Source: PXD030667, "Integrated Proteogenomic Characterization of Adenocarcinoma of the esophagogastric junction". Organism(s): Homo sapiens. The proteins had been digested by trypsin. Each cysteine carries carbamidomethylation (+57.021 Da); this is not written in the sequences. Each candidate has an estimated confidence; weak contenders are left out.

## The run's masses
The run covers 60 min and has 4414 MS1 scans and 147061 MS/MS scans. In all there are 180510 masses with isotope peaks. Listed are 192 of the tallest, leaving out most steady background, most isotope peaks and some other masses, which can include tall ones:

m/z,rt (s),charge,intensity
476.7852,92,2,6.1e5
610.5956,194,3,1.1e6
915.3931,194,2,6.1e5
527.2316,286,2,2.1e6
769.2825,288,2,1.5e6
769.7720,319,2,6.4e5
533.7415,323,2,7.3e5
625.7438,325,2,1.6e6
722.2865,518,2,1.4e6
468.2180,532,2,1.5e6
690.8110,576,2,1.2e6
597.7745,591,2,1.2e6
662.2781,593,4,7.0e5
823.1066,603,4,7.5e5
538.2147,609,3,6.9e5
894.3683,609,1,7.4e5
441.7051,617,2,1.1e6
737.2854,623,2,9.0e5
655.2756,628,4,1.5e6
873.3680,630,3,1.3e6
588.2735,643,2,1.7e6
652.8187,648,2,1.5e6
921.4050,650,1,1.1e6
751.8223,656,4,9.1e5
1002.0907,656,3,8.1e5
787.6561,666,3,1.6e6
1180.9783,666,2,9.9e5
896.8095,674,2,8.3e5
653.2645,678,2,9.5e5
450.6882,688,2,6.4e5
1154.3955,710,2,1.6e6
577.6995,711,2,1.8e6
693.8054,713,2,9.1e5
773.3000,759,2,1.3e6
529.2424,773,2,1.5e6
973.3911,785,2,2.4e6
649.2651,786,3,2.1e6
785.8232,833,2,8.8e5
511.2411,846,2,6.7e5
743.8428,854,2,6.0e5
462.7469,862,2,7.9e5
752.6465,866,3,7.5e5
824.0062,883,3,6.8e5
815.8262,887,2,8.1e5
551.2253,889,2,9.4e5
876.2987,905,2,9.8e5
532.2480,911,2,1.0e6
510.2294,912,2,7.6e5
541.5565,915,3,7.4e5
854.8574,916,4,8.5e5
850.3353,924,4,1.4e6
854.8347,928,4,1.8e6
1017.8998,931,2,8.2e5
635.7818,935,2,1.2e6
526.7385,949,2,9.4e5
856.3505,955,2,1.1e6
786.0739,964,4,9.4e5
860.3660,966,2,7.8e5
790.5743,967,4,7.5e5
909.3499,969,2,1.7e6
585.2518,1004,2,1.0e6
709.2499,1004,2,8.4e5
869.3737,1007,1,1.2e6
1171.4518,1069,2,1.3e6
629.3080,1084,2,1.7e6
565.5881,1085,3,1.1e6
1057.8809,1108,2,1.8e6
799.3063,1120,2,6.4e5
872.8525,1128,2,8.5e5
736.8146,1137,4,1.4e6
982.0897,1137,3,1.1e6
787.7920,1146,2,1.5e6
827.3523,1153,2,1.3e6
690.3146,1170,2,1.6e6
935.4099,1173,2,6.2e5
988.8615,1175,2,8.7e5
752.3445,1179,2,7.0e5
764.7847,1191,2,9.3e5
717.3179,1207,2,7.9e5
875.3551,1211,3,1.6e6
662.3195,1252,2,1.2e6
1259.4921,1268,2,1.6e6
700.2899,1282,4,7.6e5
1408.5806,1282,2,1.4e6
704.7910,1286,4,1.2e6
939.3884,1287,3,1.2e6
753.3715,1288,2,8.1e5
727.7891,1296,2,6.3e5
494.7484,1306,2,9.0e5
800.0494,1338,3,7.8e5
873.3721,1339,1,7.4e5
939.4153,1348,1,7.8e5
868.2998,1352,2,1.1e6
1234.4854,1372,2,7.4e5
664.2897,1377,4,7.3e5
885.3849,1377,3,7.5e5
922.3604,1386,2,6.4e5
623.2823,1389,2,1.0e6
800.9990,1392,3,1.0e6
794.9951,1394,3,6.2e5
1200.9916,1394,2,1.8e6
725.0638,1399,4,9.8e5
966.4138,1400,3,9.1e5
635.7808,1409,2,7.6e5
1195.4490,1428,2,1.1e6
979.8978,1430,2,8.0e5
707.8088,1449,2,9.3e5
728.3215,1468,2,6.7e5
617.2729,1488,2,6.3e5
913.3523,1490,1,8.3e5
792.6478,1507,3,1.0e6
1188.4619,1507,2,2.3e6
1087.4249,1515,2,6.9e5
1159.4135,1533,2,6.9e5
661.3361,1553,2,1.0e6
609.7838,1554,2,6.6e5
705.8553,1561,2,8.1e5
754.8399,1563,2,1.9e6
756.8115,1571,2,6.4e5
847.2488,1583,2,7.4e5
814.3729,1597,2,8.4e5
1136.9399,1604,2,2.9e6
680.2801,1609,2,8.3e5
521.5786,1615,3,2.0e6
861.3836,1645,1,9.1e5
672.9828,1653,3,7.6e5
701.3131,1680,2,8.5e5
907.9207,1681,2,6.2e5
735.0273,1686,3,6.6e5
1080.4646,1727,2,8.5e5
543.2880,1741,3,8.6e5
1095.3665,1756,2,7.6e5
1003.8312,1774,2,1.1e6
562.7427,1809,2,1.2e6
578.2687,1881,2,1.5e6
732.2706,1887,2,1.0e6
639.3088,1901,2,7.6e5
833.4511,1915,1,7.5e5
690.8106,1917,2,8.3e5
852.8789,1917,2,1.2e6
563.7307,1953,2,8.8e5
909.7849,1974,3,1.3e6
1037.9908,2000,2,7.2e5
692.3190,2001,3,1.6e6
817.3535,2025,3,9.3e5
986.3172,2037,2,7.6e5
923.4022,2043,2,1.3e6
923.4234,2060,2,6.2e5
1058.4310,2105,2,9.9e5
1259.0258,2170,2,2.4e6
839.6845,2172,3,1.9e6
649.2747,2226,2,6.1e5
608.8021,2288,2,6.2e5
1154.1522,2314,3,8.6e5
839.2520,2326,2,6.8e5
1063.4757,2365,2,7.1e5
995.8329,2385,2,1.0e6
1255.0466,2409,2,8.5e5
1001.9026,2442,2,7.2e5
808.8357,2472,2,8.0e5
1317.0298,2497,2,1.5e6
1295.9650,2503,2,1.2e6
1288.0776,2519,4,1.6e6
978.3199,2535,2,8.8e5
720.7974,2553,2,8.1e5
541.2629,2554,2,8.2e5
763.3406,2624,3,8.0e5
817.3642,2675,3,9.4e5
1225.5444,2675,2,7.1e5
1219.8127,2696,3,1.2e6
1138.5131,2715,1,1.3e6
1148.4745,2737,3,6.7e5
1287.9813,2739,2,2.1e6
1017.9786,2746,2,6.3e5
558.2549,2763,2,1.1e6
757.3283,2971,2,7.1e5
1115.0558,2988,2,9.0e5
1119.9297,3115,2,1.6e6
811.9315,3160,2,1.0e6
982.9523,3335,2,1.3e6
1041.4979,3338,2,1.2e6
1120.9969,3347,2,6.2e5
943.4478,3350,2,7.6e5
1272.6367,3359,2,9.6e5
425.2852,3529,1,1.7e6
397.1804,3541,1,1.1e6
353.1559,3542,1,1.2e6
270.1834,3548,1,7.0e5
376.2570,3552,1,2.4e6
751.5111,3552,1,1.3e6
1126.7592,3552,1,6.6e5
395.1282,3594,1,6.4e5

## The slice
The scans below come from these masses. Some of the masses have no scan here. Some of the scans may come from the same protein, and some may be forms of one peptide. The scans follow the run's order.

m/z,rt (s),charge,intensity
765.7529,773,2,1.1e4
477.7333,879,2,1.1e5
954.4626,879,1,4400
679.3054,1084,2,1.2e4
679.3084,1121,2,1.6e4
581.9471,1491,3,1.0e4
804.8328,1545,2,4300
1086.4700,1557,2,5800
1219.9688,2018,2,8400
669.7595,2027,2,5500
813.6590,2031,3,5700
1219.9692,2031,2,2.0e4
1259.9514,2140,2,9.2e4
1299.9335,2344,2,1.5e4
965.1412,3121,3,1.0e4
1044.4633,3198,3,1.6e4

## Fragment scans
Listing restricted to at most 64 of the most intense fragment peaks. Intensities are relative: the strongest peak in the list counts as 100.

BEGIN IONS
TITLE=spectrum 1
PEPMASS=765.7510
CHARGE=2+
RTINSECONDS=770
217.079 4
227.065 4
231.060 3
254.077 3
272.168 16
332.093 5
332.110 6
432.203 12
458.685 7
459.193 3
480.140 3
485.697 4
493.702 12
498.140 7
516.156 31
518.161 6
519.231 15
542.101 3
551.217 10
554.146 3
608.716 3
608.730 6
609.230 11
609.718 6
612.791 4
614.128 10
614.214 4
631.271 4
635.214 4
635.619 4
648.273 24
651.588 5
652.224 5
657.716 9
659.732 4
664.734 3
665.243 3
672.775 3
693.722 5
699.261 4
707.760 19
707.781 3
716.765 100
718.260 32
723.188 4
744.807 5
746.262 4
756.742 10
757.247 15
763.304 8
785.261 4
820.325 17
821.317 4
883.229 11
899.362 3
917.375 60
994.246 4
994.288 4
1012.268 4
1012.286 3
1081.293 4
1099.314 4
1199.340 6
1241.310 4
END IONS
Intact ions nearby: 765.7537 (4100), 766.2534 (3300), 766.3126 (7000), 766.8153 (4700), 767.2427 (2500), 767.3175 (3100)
First choice: SEDDS(ph)PGDESCPR
Estimated confidence: very strong, 99%
Alternative assignments: none in contention
Protein: Lysosomal-trafficking regulator (LYST, Q99698)
Peak labels:
272.168,y2
432.203,y3
519.231,y4
648.273,y5
763.304,y6
820.325,y7
917.375,y8
459.193,y8++
657.716,y11++
217.079,b2
332.110,b3
614.128,b5
883.229,b8
1012.286,b9
1099.314,b10
899.362,y8-H2O
493.702,y9-H3PO4++
551.217,y10-H3PO4++
608.730,y11-H3PO4++
516.156,b5-H3PO4
785.261,b8-H3PO4
1081.293,b10-H2O
1241.310,b11-H2O
716.765,precursor-H3PO4++
756.742,precursor-H2O++
757.247,precursor-NH3++
231.060,int DD

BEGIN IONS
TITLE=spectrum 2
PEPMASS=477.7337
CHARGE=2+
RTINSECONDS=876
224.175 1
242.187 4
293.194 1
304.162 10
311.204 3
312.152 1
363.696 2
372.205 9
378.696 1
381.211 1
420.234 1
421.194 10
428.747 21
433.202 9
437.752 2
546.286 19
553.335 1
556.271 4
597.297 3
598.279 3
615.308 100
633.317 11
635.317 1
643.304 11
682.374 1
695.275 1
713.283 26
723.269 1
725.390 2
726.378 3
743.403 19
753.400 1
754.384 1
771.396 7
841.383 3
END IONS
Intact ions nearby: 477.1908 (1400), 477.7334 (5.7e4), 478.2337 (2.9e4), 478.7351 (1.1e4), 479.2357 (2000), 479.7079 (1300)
First choice: LKS(ph)IEER
Estimated confidence: strong, 90%
Alternative assignments: LKS(ph)LEER - very weak, 10%
Protein: Transcription intermediary factor 1-alpha (TRIM24, O15164) (or a close relative)
Peak labels, taking the likeliest candidate:
304.162,y2
433.202,y3
546.286,y4
713.283,y5
841.383,y6
421.194,y6++
242.187,b2
615.308,y5-H3PO4
695.275,y5-H2O
743.403,y6-H3PO4
372.205,y6-H3PO4++
224.175,b2-H2O
311.204,b3-H3PO4
553.335,b5-H3PO4
682.374,b6-H3PO4
428.747,precursor-H3PO4++

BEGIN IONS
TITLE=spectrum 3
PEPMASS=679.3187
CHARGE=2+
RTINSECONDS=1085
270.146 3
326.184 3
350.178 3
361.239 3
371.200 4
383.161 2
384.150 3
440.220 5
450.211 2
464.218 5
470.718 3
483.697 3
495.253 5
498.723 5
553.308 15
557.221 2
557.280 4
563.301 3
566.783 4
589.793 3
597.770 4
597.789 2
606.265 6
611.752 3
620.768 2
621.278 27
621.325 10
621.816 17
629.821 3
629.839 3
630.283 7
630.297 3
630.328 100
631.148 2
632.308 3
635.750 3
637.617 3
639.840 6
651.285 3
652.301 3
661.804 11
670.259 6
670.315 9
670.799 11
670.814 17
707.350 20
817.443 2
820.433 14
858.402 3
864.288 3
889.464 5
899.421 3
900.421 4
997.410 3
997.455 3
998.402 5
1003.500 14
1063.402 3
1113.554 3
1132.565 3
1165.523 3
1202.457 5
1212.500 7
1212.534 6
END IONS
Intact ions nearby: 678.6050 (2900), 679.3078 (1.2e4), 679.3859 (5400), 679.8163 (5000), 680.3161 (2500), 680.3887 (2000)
First choice: KQNS(ph)LGSSDTLK
Estimated confidence: very strong, 99%
Alternative assignments: none in contention
Protein: Lysosomal-trafficking regulator (LYST, Q99698)
Peak labels:
361.239,y3
563.301,y5
707.350,y7
820.433,y8
371.200,b3
651.285,b5
997.410,b9
606.265,b11++
632.308,y6-H2O
889.464,y9-H3PO4
1003.500,y10-H3PO4
1212.500,y11-NH3
440.220,b4-H3PO4
553.308,b5-H3PO4
899.421,b9-H3PO4
450.211,b9-H3PO4++
1113.554,b11-H3PO4
557.280,b11-H3PO4++
630.328,precursor-H3PO4++
670.315,precursor-H2O++
670.814,precursor-NH3++

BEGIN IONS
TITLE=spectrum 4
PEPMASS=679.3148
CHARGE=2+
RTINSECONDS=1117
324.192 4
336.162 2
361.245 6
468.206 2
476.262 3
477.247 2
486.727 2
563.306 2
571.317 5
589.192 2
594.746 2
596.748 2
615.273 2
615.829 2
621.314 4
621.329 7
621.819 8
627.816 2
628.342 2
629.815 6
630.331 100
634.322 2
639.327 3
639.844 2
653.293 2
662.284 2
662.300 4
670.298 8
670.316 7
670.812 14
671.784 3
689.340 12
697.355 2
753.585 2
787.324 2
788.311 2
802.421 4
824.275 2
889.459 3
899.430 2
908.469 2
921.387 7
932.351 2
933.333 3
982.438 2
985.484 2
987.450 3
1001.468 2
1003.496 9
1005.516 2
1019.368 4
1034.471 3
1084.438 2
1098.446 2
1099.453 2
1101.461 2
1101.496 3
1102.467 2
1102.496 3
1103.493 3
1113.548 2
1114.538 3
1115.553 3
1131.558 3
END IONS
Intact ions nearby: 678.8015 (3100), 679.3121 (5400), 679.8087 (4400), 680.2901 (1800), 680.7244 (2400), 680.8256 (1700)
First choice: KQNSLGS(ph)SDTLK
Estimated confidence: strong, 90%
Alternative assignments: KQNSLGSS(ph)DTLK - very weak, 10%
Protein: Lysosomal-trafficking regulator (LYST, Q99698)
Peak labels, taking the likeliest candidate:
361.245,y3
476.262,y4
563.306,y5
787.324,y7
987.450,y9
1101.496,y10
615.273,y11++
571.317,b5
628.342,b6
1098.446,b10
689.340,y7-H3PO4
802.421,y8-H3PO4
889.459,y9-H3PO4
1003.496,y10-H3PO4
1084.438,y10-NH3
1131.558,y11-H3PO4
697.355,b7-H3PO4
899.430,b9-H3PO4
1113.548,b11-H3PO4
630.331,precursor-H3PO4++
670.316,precursor-H2O++
670.812,precursor-NH3++
1099.453,b10 M+1
1102.496,y10 M+1
1103.493,y10 M+2

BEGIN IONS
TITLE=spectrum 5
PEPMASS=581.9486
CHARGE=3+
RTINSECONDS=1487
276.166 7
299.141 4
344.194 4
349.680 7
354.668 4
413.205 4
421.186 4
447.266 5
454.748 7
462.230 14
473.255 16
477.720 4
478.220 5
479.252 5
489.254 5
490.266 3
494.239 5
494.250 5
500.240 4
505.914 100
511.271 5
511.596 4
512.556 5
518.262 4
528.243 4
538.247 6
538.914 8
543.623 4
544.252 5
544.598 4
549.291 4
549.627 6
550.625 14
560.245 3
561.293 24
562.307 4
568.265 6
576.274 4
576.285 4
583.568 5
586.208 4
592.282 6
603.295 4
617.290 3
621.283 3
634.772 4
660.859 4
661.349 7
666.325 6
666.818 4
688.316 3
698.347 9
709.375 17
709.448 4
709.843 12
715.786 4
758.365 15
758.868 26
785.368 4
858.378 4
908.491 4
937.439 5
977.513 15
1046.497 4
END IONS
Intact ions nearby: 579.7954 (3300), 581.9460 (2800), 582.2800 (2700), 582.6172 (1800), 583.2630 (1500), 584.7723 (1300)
First choice: LDPSQKS(ph)PLHVGETR
Estimated confidence: very strong, 99%
Alternative assignments: none in contention
Protein: Transcription intermediary factor 1-alpha (TRIM24, O15164)
Peak labels:
276.166,y2
462.230,y4
561.293,y5
698.347,y6
349.680,y6++
908.491,y8
454.748,y8++
538.247,y9++
666.325,y11++
709.843,y12++
758.365,y13++
505.914,y13+++
544.252,y14+++
413.205,b4
1046.497,b9
592.282,b10++
785.368,b14++
977.513,y9-H3PO4
489.254,y9-H3PO4++
660.859,y12-H3PO4++
709.375,y13-H3PO4++
549.291,precursor-H3PO4+++
576.274,precursor-NH3+++
344.194,int SQK
447.266,int PLHV
549.627,precursor-H3PO4+++ M+1
758.868,y13++ M+1

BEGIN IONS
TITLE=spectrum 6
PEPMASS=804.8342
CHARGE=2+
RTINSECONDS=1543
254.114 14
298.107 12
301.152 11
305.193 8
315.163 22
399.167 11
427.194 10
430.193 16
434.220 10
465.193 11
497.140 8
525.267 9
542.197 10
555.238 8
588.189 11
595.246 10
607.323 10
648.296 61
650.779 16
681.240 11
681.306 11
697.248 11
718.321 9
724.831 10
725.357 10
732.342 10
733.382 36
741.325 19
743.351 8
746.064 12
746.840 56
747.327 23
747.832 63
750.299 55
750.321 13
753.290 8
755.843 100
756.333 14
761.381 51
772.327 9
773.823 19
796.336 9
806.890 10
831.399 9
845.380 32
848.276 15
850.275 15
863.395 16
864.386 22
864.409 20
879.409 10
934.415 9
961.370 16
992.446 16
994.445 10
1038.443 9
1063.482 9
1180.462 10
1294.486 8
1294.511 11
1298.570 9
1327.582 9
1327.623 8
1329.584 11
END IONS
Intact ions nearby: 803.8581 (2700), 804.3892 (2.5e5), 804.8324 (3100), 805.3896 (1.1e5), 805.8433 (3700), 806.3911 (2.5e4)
First choice: GKEDAFISS(ph)CESAK
Estimated confidence: moderate, 70%
Alternative assignments: GKEDAFIS(ph)SCESAK - very weak, 10%; GKEDAFISSCES(ph)AK - very weak, 10%
Protein: Lysosomal-trafficking regulator (LYST, Q99698)
Peak labels, taking the likeliest candidate:
434.220,y4
848.276,y7
961.370,y8
1294.511,y11
315.163,b3
430.193,b4
648.296,b6
761.381,b7
750.299,y7-H3PO4
863.395,y8-H3PO4
831.399,b8-NH3
733.382,a7
755.843,precursor-H3PO4++
796.336,precursor-NH3++

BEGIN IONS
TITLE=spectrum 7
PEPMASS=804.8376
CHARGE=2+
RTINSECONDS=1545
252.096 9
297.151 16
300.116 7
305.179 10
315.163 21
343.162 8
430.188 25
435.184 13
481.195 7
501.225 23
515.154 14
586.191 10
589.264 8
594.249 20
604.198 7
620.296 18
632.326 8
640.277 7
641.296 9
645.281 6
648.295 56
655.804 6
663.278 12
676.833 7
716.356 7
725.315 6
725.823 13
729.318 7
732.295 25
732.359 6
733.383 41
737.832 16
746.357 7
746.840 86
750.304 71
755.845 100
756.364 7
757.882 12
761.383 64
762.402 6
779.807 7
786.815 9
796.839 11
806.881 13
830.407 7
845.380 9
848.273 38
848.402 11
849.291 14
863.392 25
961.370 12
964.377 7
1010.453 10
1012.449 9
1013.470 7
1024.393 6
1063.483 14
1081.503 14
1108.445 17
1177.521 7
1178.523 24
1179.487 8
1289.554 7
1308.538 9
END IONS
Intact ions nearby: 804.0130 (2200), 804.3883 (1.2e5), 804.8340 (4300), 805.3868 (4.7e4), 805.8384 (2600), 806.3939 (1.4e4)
First choice: GKEDAFISS(ph)CESAK
Estimated confidence: very strong, 98%
Alternative assignments: none in contention
Protein: Lysosomal-trafficking regulator (LYST, Q99698)
Peak labels:
305.179,y3
594.249,y5
848.273,y7
961.370,y8
481.195,y8++
1108.445,y9
1179.487,y10
315.163,b3
430.188,b4
501.225,b5
648.295,b6
761.383,b7
848.402,b8
663.278,y6-H3PO4
750.304,y7-H3PO4
863.392,y8-H3PO4
1010.453,y9-H3PO4
1081.503,y10-H3PO4
297.151,b3-H2O
830.407,b8-H2O
620.296,a6
733.383,a7
755.845,precursor-H3PO4++

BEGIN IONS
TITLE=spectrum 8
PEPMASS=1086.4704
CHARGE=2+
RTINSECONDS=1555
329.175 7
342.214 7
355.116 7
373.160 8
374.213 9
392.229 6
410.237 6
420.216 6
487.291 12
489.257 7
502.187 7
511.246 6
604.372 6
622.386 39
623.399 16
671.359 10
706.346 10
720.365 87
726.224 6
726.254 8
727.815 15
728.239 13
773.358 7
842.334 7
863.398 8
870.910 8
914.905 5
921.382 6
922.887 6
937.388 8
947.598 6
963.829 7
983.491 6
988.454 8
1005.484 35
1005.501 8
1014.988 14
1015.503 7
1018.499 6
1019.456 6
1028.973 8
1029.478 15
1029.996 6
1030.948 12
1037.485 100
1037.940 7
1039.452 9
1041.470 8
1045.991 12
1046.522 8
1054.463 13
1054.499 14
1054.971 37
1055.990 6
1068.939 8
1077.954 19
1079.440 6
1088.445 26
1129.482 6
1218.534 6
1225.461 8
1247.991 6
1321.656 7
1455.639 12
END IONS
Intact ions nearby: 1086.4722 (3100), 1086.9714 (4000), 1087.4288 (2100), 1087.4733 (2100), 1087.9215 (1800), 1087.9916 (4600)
First choice: RM(ox)S(ph)QENPSQATETELAQR
Estimated confidence: moderate, 80%
Alternative assignments: RM(ox)SQENPS(ph)QATETELAQR - very weak, 10%
Protein: Lysosomal-trafficking regulator (LYST, Q99698)
Peak labels, taking the likeliest candidate:
374.213,y3
487.291,y4
1018.499,y9
728.239,b5
1225.461,b10
373.160,b3-H3PO4
1037.485,precursor-H3PO4++
1054.463,precursor-CH4SO++
1077.954,precursor-NH3++

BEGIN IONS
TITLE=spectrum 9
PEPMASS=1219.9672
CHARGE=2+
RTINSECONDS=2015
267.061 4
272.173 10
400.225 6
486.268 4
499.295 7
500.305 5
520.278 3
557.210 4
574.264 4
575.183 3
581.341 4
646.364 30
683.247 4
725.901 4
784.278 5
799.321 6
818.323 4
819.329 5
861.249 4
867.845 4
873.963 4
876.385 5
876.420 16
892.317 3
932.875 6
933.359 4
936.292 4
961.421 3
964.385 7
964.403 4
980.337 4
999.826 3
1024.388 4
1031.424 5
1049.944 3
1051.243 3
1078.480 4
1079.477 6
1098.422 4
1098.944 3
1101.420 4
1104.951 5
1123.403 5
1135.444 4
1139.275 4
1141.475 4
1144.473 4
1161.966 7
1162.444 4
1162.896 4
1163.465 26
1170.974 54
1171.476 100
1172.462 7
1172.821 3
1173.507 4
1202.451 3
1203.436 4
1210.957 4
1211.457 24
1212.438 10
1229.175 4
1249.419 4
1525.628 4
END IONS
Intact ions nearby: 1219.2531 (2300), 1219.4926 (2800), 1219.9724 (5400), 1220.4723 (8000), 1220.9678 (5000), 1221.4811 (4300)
First choice: NESEDNKFS(ph)DDSDDDFVQPR
Estimated confidence: strong, 85%
Alternative assignments: none in contention
Protein: Transcription intermediary factor 1-alpha (TRIM24, O15164)
Peak labels:
272.173,y2
400.225,y3
499.295,y4
646.364,y5
876.420,y7
1078.480,y9
932.875,y15++
1098.422,y18++
575.183,b5
964.403,b8
799.321,b7-H2O
1170.974,precursor-H3PO4++
1210.957,precursor-H2O++
1211.457,precursor-NH3++
557.210,int NKFS(ph)
1171.476,precursor-H3PO4++ M+1

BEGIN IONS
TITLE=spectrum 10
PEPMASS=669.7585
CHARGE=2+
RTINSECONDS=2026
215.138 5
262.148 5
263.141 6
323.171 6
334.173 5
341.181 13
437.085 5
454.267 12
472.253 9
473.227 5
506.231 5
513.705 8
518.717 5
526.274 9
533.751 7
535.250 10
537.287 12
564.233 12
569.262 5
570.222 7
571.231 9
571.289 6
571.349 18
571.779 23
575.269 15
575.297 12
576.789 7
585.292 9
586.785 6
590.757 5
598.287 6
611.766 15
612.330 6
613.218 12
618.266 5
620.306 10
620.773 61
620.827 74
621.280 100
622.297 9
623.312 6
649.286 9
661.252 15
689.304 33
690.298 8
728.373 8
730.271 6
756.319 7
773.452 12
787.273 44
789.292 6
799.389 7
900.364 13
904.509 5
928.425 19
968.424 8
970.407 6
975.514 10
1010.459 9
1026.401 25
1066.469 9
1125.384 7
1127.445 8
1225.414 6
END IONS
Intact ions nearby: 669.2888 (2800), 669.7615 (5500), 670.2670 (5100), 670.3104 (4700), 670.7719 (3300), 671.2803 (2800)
First choice: LTGS(ph)LGCS(ph)IDR
Estimated confidence: very strong, 99%
Alternative assignments: none in contention
Protein: Lysosomal-trafficking regulator (LYST, Q99698)
Peak labels:
570.222,y4
730.271,y5
787.273,y6
900.364,y7
1225.414,y10
613.218,y10++
215.138,b2
472.253,y4-H3PO4
689.304,y6-H3PO4
1026.401,y9-H3PO4
513.705,y9-H3PO4++
1127.445,y10-H3PO4
564.233,y10-H3PO4++
341.181,b4-H3PO4
454.267,b5-H3PO4
620.773,precursor-H3PO4++
661.252,precursor-NH3++

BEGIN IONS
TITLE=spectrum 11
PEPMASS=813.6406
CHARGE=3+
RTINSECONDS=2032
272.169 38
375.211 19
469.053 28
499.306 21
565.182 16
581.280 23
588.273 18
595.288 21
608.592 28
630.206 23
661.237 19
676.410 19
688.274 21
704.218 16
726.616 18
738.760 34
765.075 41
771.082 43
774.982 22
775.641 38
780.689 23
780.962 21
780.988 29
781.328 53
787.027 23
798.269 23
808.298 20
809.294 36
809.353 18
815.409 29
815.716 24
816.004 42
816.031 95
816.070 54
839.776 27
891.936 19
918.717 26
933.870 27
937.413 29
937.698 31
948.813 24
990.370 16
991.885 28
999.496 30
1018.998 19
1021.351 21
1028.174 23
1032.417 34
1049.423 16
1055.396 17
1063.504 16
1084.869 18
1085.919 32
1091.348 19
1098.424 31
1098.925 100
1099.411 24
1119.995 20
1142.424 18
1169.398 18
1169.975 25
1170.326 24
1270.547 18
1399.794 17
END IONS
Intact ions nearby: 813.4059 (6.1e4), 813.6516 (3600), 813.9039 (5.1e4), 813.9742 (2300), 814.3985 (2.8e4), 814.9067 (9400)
The same neutral mass as scan 9, at another charge and at about the same time. A modification may sit on another residue here, which would move the fragments between the two sites. The peaks in common include scan 9's y2, y4 and y18++.
First choice: NESEDNKFSDDS(ph)DDDFVQPR
Estimated confidence: weak, 55%
Alternative assignments: NESEDNKFS(ph)DDSDDDFVQPR - very weak, 30%; NES(ph)EDNKFSDDSDDDFVQPR - very weak, 5%
Protein: Transcription intermediary factor 1-alpha (TRIM24, O15164)
Peak labels, taking the likeliest candidate:
272.169,y2
499.306,y4
990.370,y16++
1098.424,y18++
839.776,b14++
1049.423,y18-H3PO4++
780.988,precursor-H3PO4+++
781.328,precursor-H3PO4+++ M+1

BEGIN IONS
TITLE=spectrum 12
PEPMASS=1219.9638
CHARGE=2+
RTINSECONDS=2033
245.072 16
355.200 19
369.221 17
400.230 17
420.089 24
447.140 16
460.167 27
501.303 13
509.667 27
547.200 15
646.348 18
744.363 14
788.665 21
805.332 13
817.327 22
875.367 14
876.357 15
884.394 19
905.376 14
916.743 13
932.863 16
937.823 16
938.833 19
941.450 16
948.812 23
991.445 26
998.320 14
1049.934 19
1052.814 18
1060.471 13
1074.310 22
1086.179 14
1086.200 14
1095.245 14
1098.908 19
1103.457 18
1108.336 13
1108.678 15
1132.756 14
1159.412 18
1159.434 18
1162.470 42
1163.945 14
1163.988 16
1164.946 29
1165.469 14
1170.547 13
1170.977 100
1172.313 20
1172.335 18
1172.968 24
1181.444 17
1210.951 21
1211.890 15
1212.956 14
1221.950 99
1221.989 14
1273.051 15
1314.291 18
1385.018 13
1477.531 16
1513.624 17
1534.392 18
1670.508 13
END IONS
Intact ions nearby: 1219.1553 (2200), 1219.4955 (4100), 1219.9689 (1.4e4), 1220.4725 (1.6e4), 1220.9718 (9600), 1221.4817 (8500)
First choice: NESEDNKFSDDS(ph)DDDFVQPR
Estimated confidence: moderate, 80%
Alternative assignments: NESEDNKFS(ph)DDSDDDFVQPR - very weak, 5%
Protein: Transcription intermediary factor 1-alpha (TRIM24, O15164)
Peak labels, taking the likeliest candidate:
400.230,y3
991.445,y8
932.863,y15++
460.167,b4
817.327,b7
744.363,y6-NH3
1060.471,y9-H3PO4
1170.977,precursor-H3PO4++
1210.951,precursor-H2O++

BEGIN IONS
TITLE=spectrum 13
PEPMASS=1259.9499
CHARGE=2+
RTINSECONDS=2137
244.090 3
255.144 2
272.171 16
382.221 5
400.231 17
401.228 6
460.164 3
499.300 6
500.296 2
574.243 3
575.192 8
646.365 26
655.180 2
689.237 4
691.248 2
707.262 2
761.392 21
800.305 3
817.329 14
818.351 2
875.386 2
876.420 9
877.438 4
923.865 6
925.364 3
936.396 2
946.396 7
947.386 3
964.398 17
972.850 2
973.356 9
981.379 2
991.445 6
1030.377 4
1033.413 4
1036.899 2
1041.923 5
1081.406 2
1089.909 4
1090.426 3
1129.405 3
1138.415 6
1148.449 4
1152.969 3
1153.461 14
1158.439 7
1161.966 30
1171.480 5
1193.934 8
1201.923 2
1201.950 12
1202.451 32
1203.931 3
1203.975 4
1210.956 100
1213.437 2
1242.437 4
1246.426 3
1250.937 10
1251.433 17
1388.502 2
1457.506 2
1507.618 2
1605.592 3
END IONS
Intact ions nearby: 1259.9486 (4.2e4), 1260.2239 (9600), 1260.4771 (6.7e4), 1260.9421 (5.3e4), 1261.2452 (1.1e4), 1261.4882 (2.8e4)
Against scan 9, the neutral mass is about 79.97 Da heavier. Shared peaks include scan 9's b5, b8, y2, y3, y4, y5 and y7. Shifted by that mass, divided by the ion's charge: that scan's y9 to 1158.439, y15++ to 972.850, y18++ to 1138.415.
First choice: NESEDNKFS(ph)DDS(ph)DDDFVQPR
Estimated confidence: very strong, 99%
Alternative assignments: none in contention
Protein: Transcription intermediary factor 1-alpha (TRIM24, O15164)
Peak labels:
272.171,y2
400.231,y3
499.300,y4
646.365,y5
761.392,y6
876.420,y7
991.445,y8
1158.439,y9
1388.502,y11
972.850,y15++
1030.377,y16++
1138.415,y18++
244.090,b2
460.164,b4
575.192,b5
689.237,b6
817.329,b7
964.398,b8
1246.426,b10
255.144,y2-NH3
382.221,y3-H2O
1457.506,y12-H3PO4
923.865,y15-H3PO4++
981.379,y16-H3PO4++
1129.405,y18-H2O++
1193.934,y19-H2O++
800.305,b7-NH3
946.396,b8-H2O
947.386,b8-NH3
1033.413,b9-H3PO4
1148.449,b10-H3PO4
936.396,a8
1210.956,precursor-H3PO4++
1250.937,precursor-H2O++
1251.433,precursor-NH3++

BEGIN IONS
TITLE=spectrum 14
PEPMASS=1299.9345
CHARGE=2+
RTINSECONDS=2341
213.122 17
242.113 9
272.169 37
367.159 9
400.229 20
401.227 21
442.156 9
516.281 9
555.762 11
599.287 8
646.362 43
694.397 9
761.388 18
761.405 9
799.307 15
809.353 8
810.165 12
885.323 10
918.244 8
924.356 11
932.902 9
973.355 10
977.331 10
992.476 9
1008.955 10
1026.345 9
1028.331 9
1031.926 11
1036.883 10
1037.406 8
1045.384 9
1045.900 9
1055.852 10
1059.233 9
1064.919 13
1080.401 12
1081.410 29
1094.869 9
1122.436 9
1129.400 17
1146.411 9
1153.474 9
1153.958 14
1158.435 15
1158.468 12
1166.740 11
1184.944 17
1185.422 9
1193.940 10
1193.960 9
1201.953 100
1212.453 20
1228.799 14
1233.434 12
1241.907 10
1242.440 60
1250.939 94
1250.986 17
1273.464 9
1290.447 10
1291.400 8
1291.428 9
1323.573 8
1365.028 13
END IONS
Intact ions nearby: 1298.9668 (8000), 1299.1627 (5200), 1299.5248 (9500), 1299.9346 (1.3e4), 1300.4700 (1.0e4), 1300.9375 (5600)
Against scan 13, the neutral mass is about 79.97 Da heavier. Recurring here: scan 13's y2, y3, y5, y6 and y9.
First choice: NES(ph)EDNKFS(ph)DDS(ph)DDDFVQPR
Estimated confidence: strong, 95%
Alternative assignments: none in contention
Protein: Transcription intermediary factor 1-alpha (TRIM24, O15164)
Peak labels:
272.169,y2
400.229,y3
646.362,y5
761.388,y6
1158.435,y9
1273.464,y10
1045.900,y17-H3PO4++
1129.400,y18-H3PO4++
442.156,b4-H3PO4
1026.345,b8-H2O
1250.939,precursor-H3PO4++
1291.400,precursor-NH3++

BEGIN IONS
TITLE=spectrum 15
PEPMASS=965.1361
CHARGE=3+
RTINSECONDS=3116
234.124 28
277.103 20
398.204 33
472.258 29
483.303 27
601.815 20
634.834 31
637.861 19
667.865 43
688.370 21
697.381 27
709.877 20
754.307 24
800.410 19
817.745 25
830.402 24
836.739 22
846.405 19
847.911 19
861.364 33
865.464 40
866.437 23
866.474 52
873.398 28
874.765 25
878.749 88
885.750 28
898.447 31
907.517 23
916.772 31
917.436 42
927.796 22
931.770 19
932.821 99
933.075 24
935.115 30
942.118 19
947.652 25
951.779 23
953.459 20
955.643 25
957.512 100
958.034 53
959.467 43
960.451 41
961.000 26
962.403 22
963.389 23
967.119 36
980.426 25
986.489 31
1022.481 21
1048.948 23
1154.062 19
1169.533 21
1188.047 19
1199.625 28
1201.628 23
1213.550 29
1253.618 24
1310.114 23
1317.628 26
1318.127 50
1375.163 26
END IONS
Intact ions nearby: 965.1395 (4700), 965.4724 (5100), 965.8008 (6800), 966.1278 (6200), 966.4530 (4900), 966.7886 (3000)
First choice: T(ph)VQSPNSSVPSPGLAGPVTMTSVHPPIR
Estimated confidence: very weak, 30%
Alternative assignments: TVQS(ph)PNSSVPSPGLAGPVTMTSVHPPIR - very weak, 25%
Protein: Transcription intermediary factor 1-alpha (TRIM24, O15164), if the peptide is right
Peak labels, taking the likeliest candidate:
667.865,y12++
865.464,y17++
957.512,y19++
1199.625,y24++
980.426,b9
398.204,b4-H3PO4
962.403,b9-H2O
963.389,b9-NH3
959.467,precursor-NH3+++

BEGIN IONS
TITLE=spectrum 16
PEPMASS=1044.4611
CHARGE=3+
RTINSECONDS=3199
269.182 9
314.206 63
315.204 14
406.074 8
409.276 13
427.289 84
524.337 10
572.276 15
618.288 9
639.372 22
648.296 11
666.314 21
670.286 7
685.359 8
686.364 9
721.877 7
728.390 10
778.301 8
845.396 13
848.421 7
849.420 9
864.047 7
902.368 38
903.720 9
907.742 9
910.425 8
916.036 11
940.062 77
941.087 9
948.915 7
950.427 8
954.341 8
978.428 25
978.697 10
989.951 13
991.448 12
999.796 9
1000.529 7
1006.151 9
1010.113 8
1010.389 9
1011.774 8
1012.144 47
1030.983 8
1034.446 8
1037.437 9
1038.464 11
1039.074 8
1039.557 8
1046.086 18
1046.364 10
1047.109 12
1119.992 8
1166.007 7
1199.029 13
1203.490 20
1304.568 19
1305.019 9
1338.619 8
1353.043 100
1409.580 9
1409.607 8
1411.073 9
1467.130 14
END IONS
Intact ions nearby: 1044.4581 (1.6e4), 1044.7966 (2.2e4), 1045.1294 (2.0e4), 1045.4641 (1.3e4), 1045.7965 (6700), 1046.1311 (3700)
First choice: SLILPDSS(ph)FDGTESDRPEGAEYINPGER
Estimated confidence: moderate, 75%
Alternative assignments: SLILPDS(ph)SFDGTESDRPEGAEYINPGER - very weak, 10%; SLILPDSSFDGT(ph)ESDRPEGAEYINPGER - very weak, 5%
Protein: Lysosomal-trafficking regulator (LYST, Q99698)
Peak labels, taking the likeliest candidate:
572.276,y5
685.359,y6
848.421,y7
666.314,y12++
845.396,y15++
1119.992,y20++
1203.490,y21++
1353.043,y24++
1409.580,y25++
940.062,y25+++
314.206,b3
427.289,b4
524.337,b5
639.372,b6
409.276,b4-H2O
1038.464,precursor-H2O+++

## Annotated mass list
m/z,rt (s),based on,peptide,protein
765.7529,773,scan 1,SEDDS(ph)PGDESCPR,LYST
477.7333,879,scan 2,LKS(ph)IEER,TRIM24 (or a close relative)
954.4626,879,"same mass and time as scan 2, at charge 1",LKS(ph)IEER,TRIM24 (or a close relative)
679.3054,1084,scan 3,KQNS(ph)LGSSDTLK,LYST
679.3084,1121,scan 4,KQNSLGS(ph)SDTLK (site uncertain),LYST
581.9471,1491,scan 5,LDPSQKS(ph)PLHVGETR,TRIM24
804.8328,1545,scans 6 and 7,GKEDAFISS(ph)CESAK,LYST
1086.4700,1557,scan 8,RM(ox)S(ph)QENPSQATETELAQR (site uncertain),LYST
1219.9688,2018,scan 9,NESEDNKFS(ph)DDSDDDFVQPR,TRIM24
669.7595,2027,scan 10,LTGS(ph)LGCS(ph)IDR,LYST
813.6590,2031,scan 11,NESEDNKFSDDS(ph)DDDFVQPR (site uncertain),TRIM24
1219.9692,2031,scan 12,NESEDNKFSDDS(ph)DDDFVQPR (site uncertain),TRIM24
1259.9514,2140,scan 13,NESEDNKFS(ph)DDS(ph)DDDFVQPR,TRIM24
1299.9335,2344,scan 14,NES(ph)EDNKFS(ph)DDS(ph)DDDFVQPR,TRIM24
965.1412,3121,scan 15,T(ph)VQSPNSSVPSPGLAGPVTMTSVHPPIR (only a guess),"TRIM24, if the peptide is right"
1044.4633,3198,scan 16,SLILPDSS(ph)FDGTESDRPEGAEYINPGER (site uncertain),LYST

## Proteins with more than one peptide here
- Scans 1, 3, 4, 6, 7, 8, 10 and 16: 6 peptides of Lysosomal-trafficking regulator (LYST, Q99698). These scans cover residues 1503-1530, 2121-2131, 2146-2157, 2159-2172, 2213-2225 and 2625-2642 of its 3801 residues.
- Scans 2, 5, 9, 11, 12, 13 and 14: 3 peptides of Transcription intermediary factor 1-alpha (TRIM24, O15164). These scans cover residues 805-819, 1017-1036 and 1040-1046 of its 1050 residues. 1 of the peptides could also come from a close relative. Scan 15 may belong here too.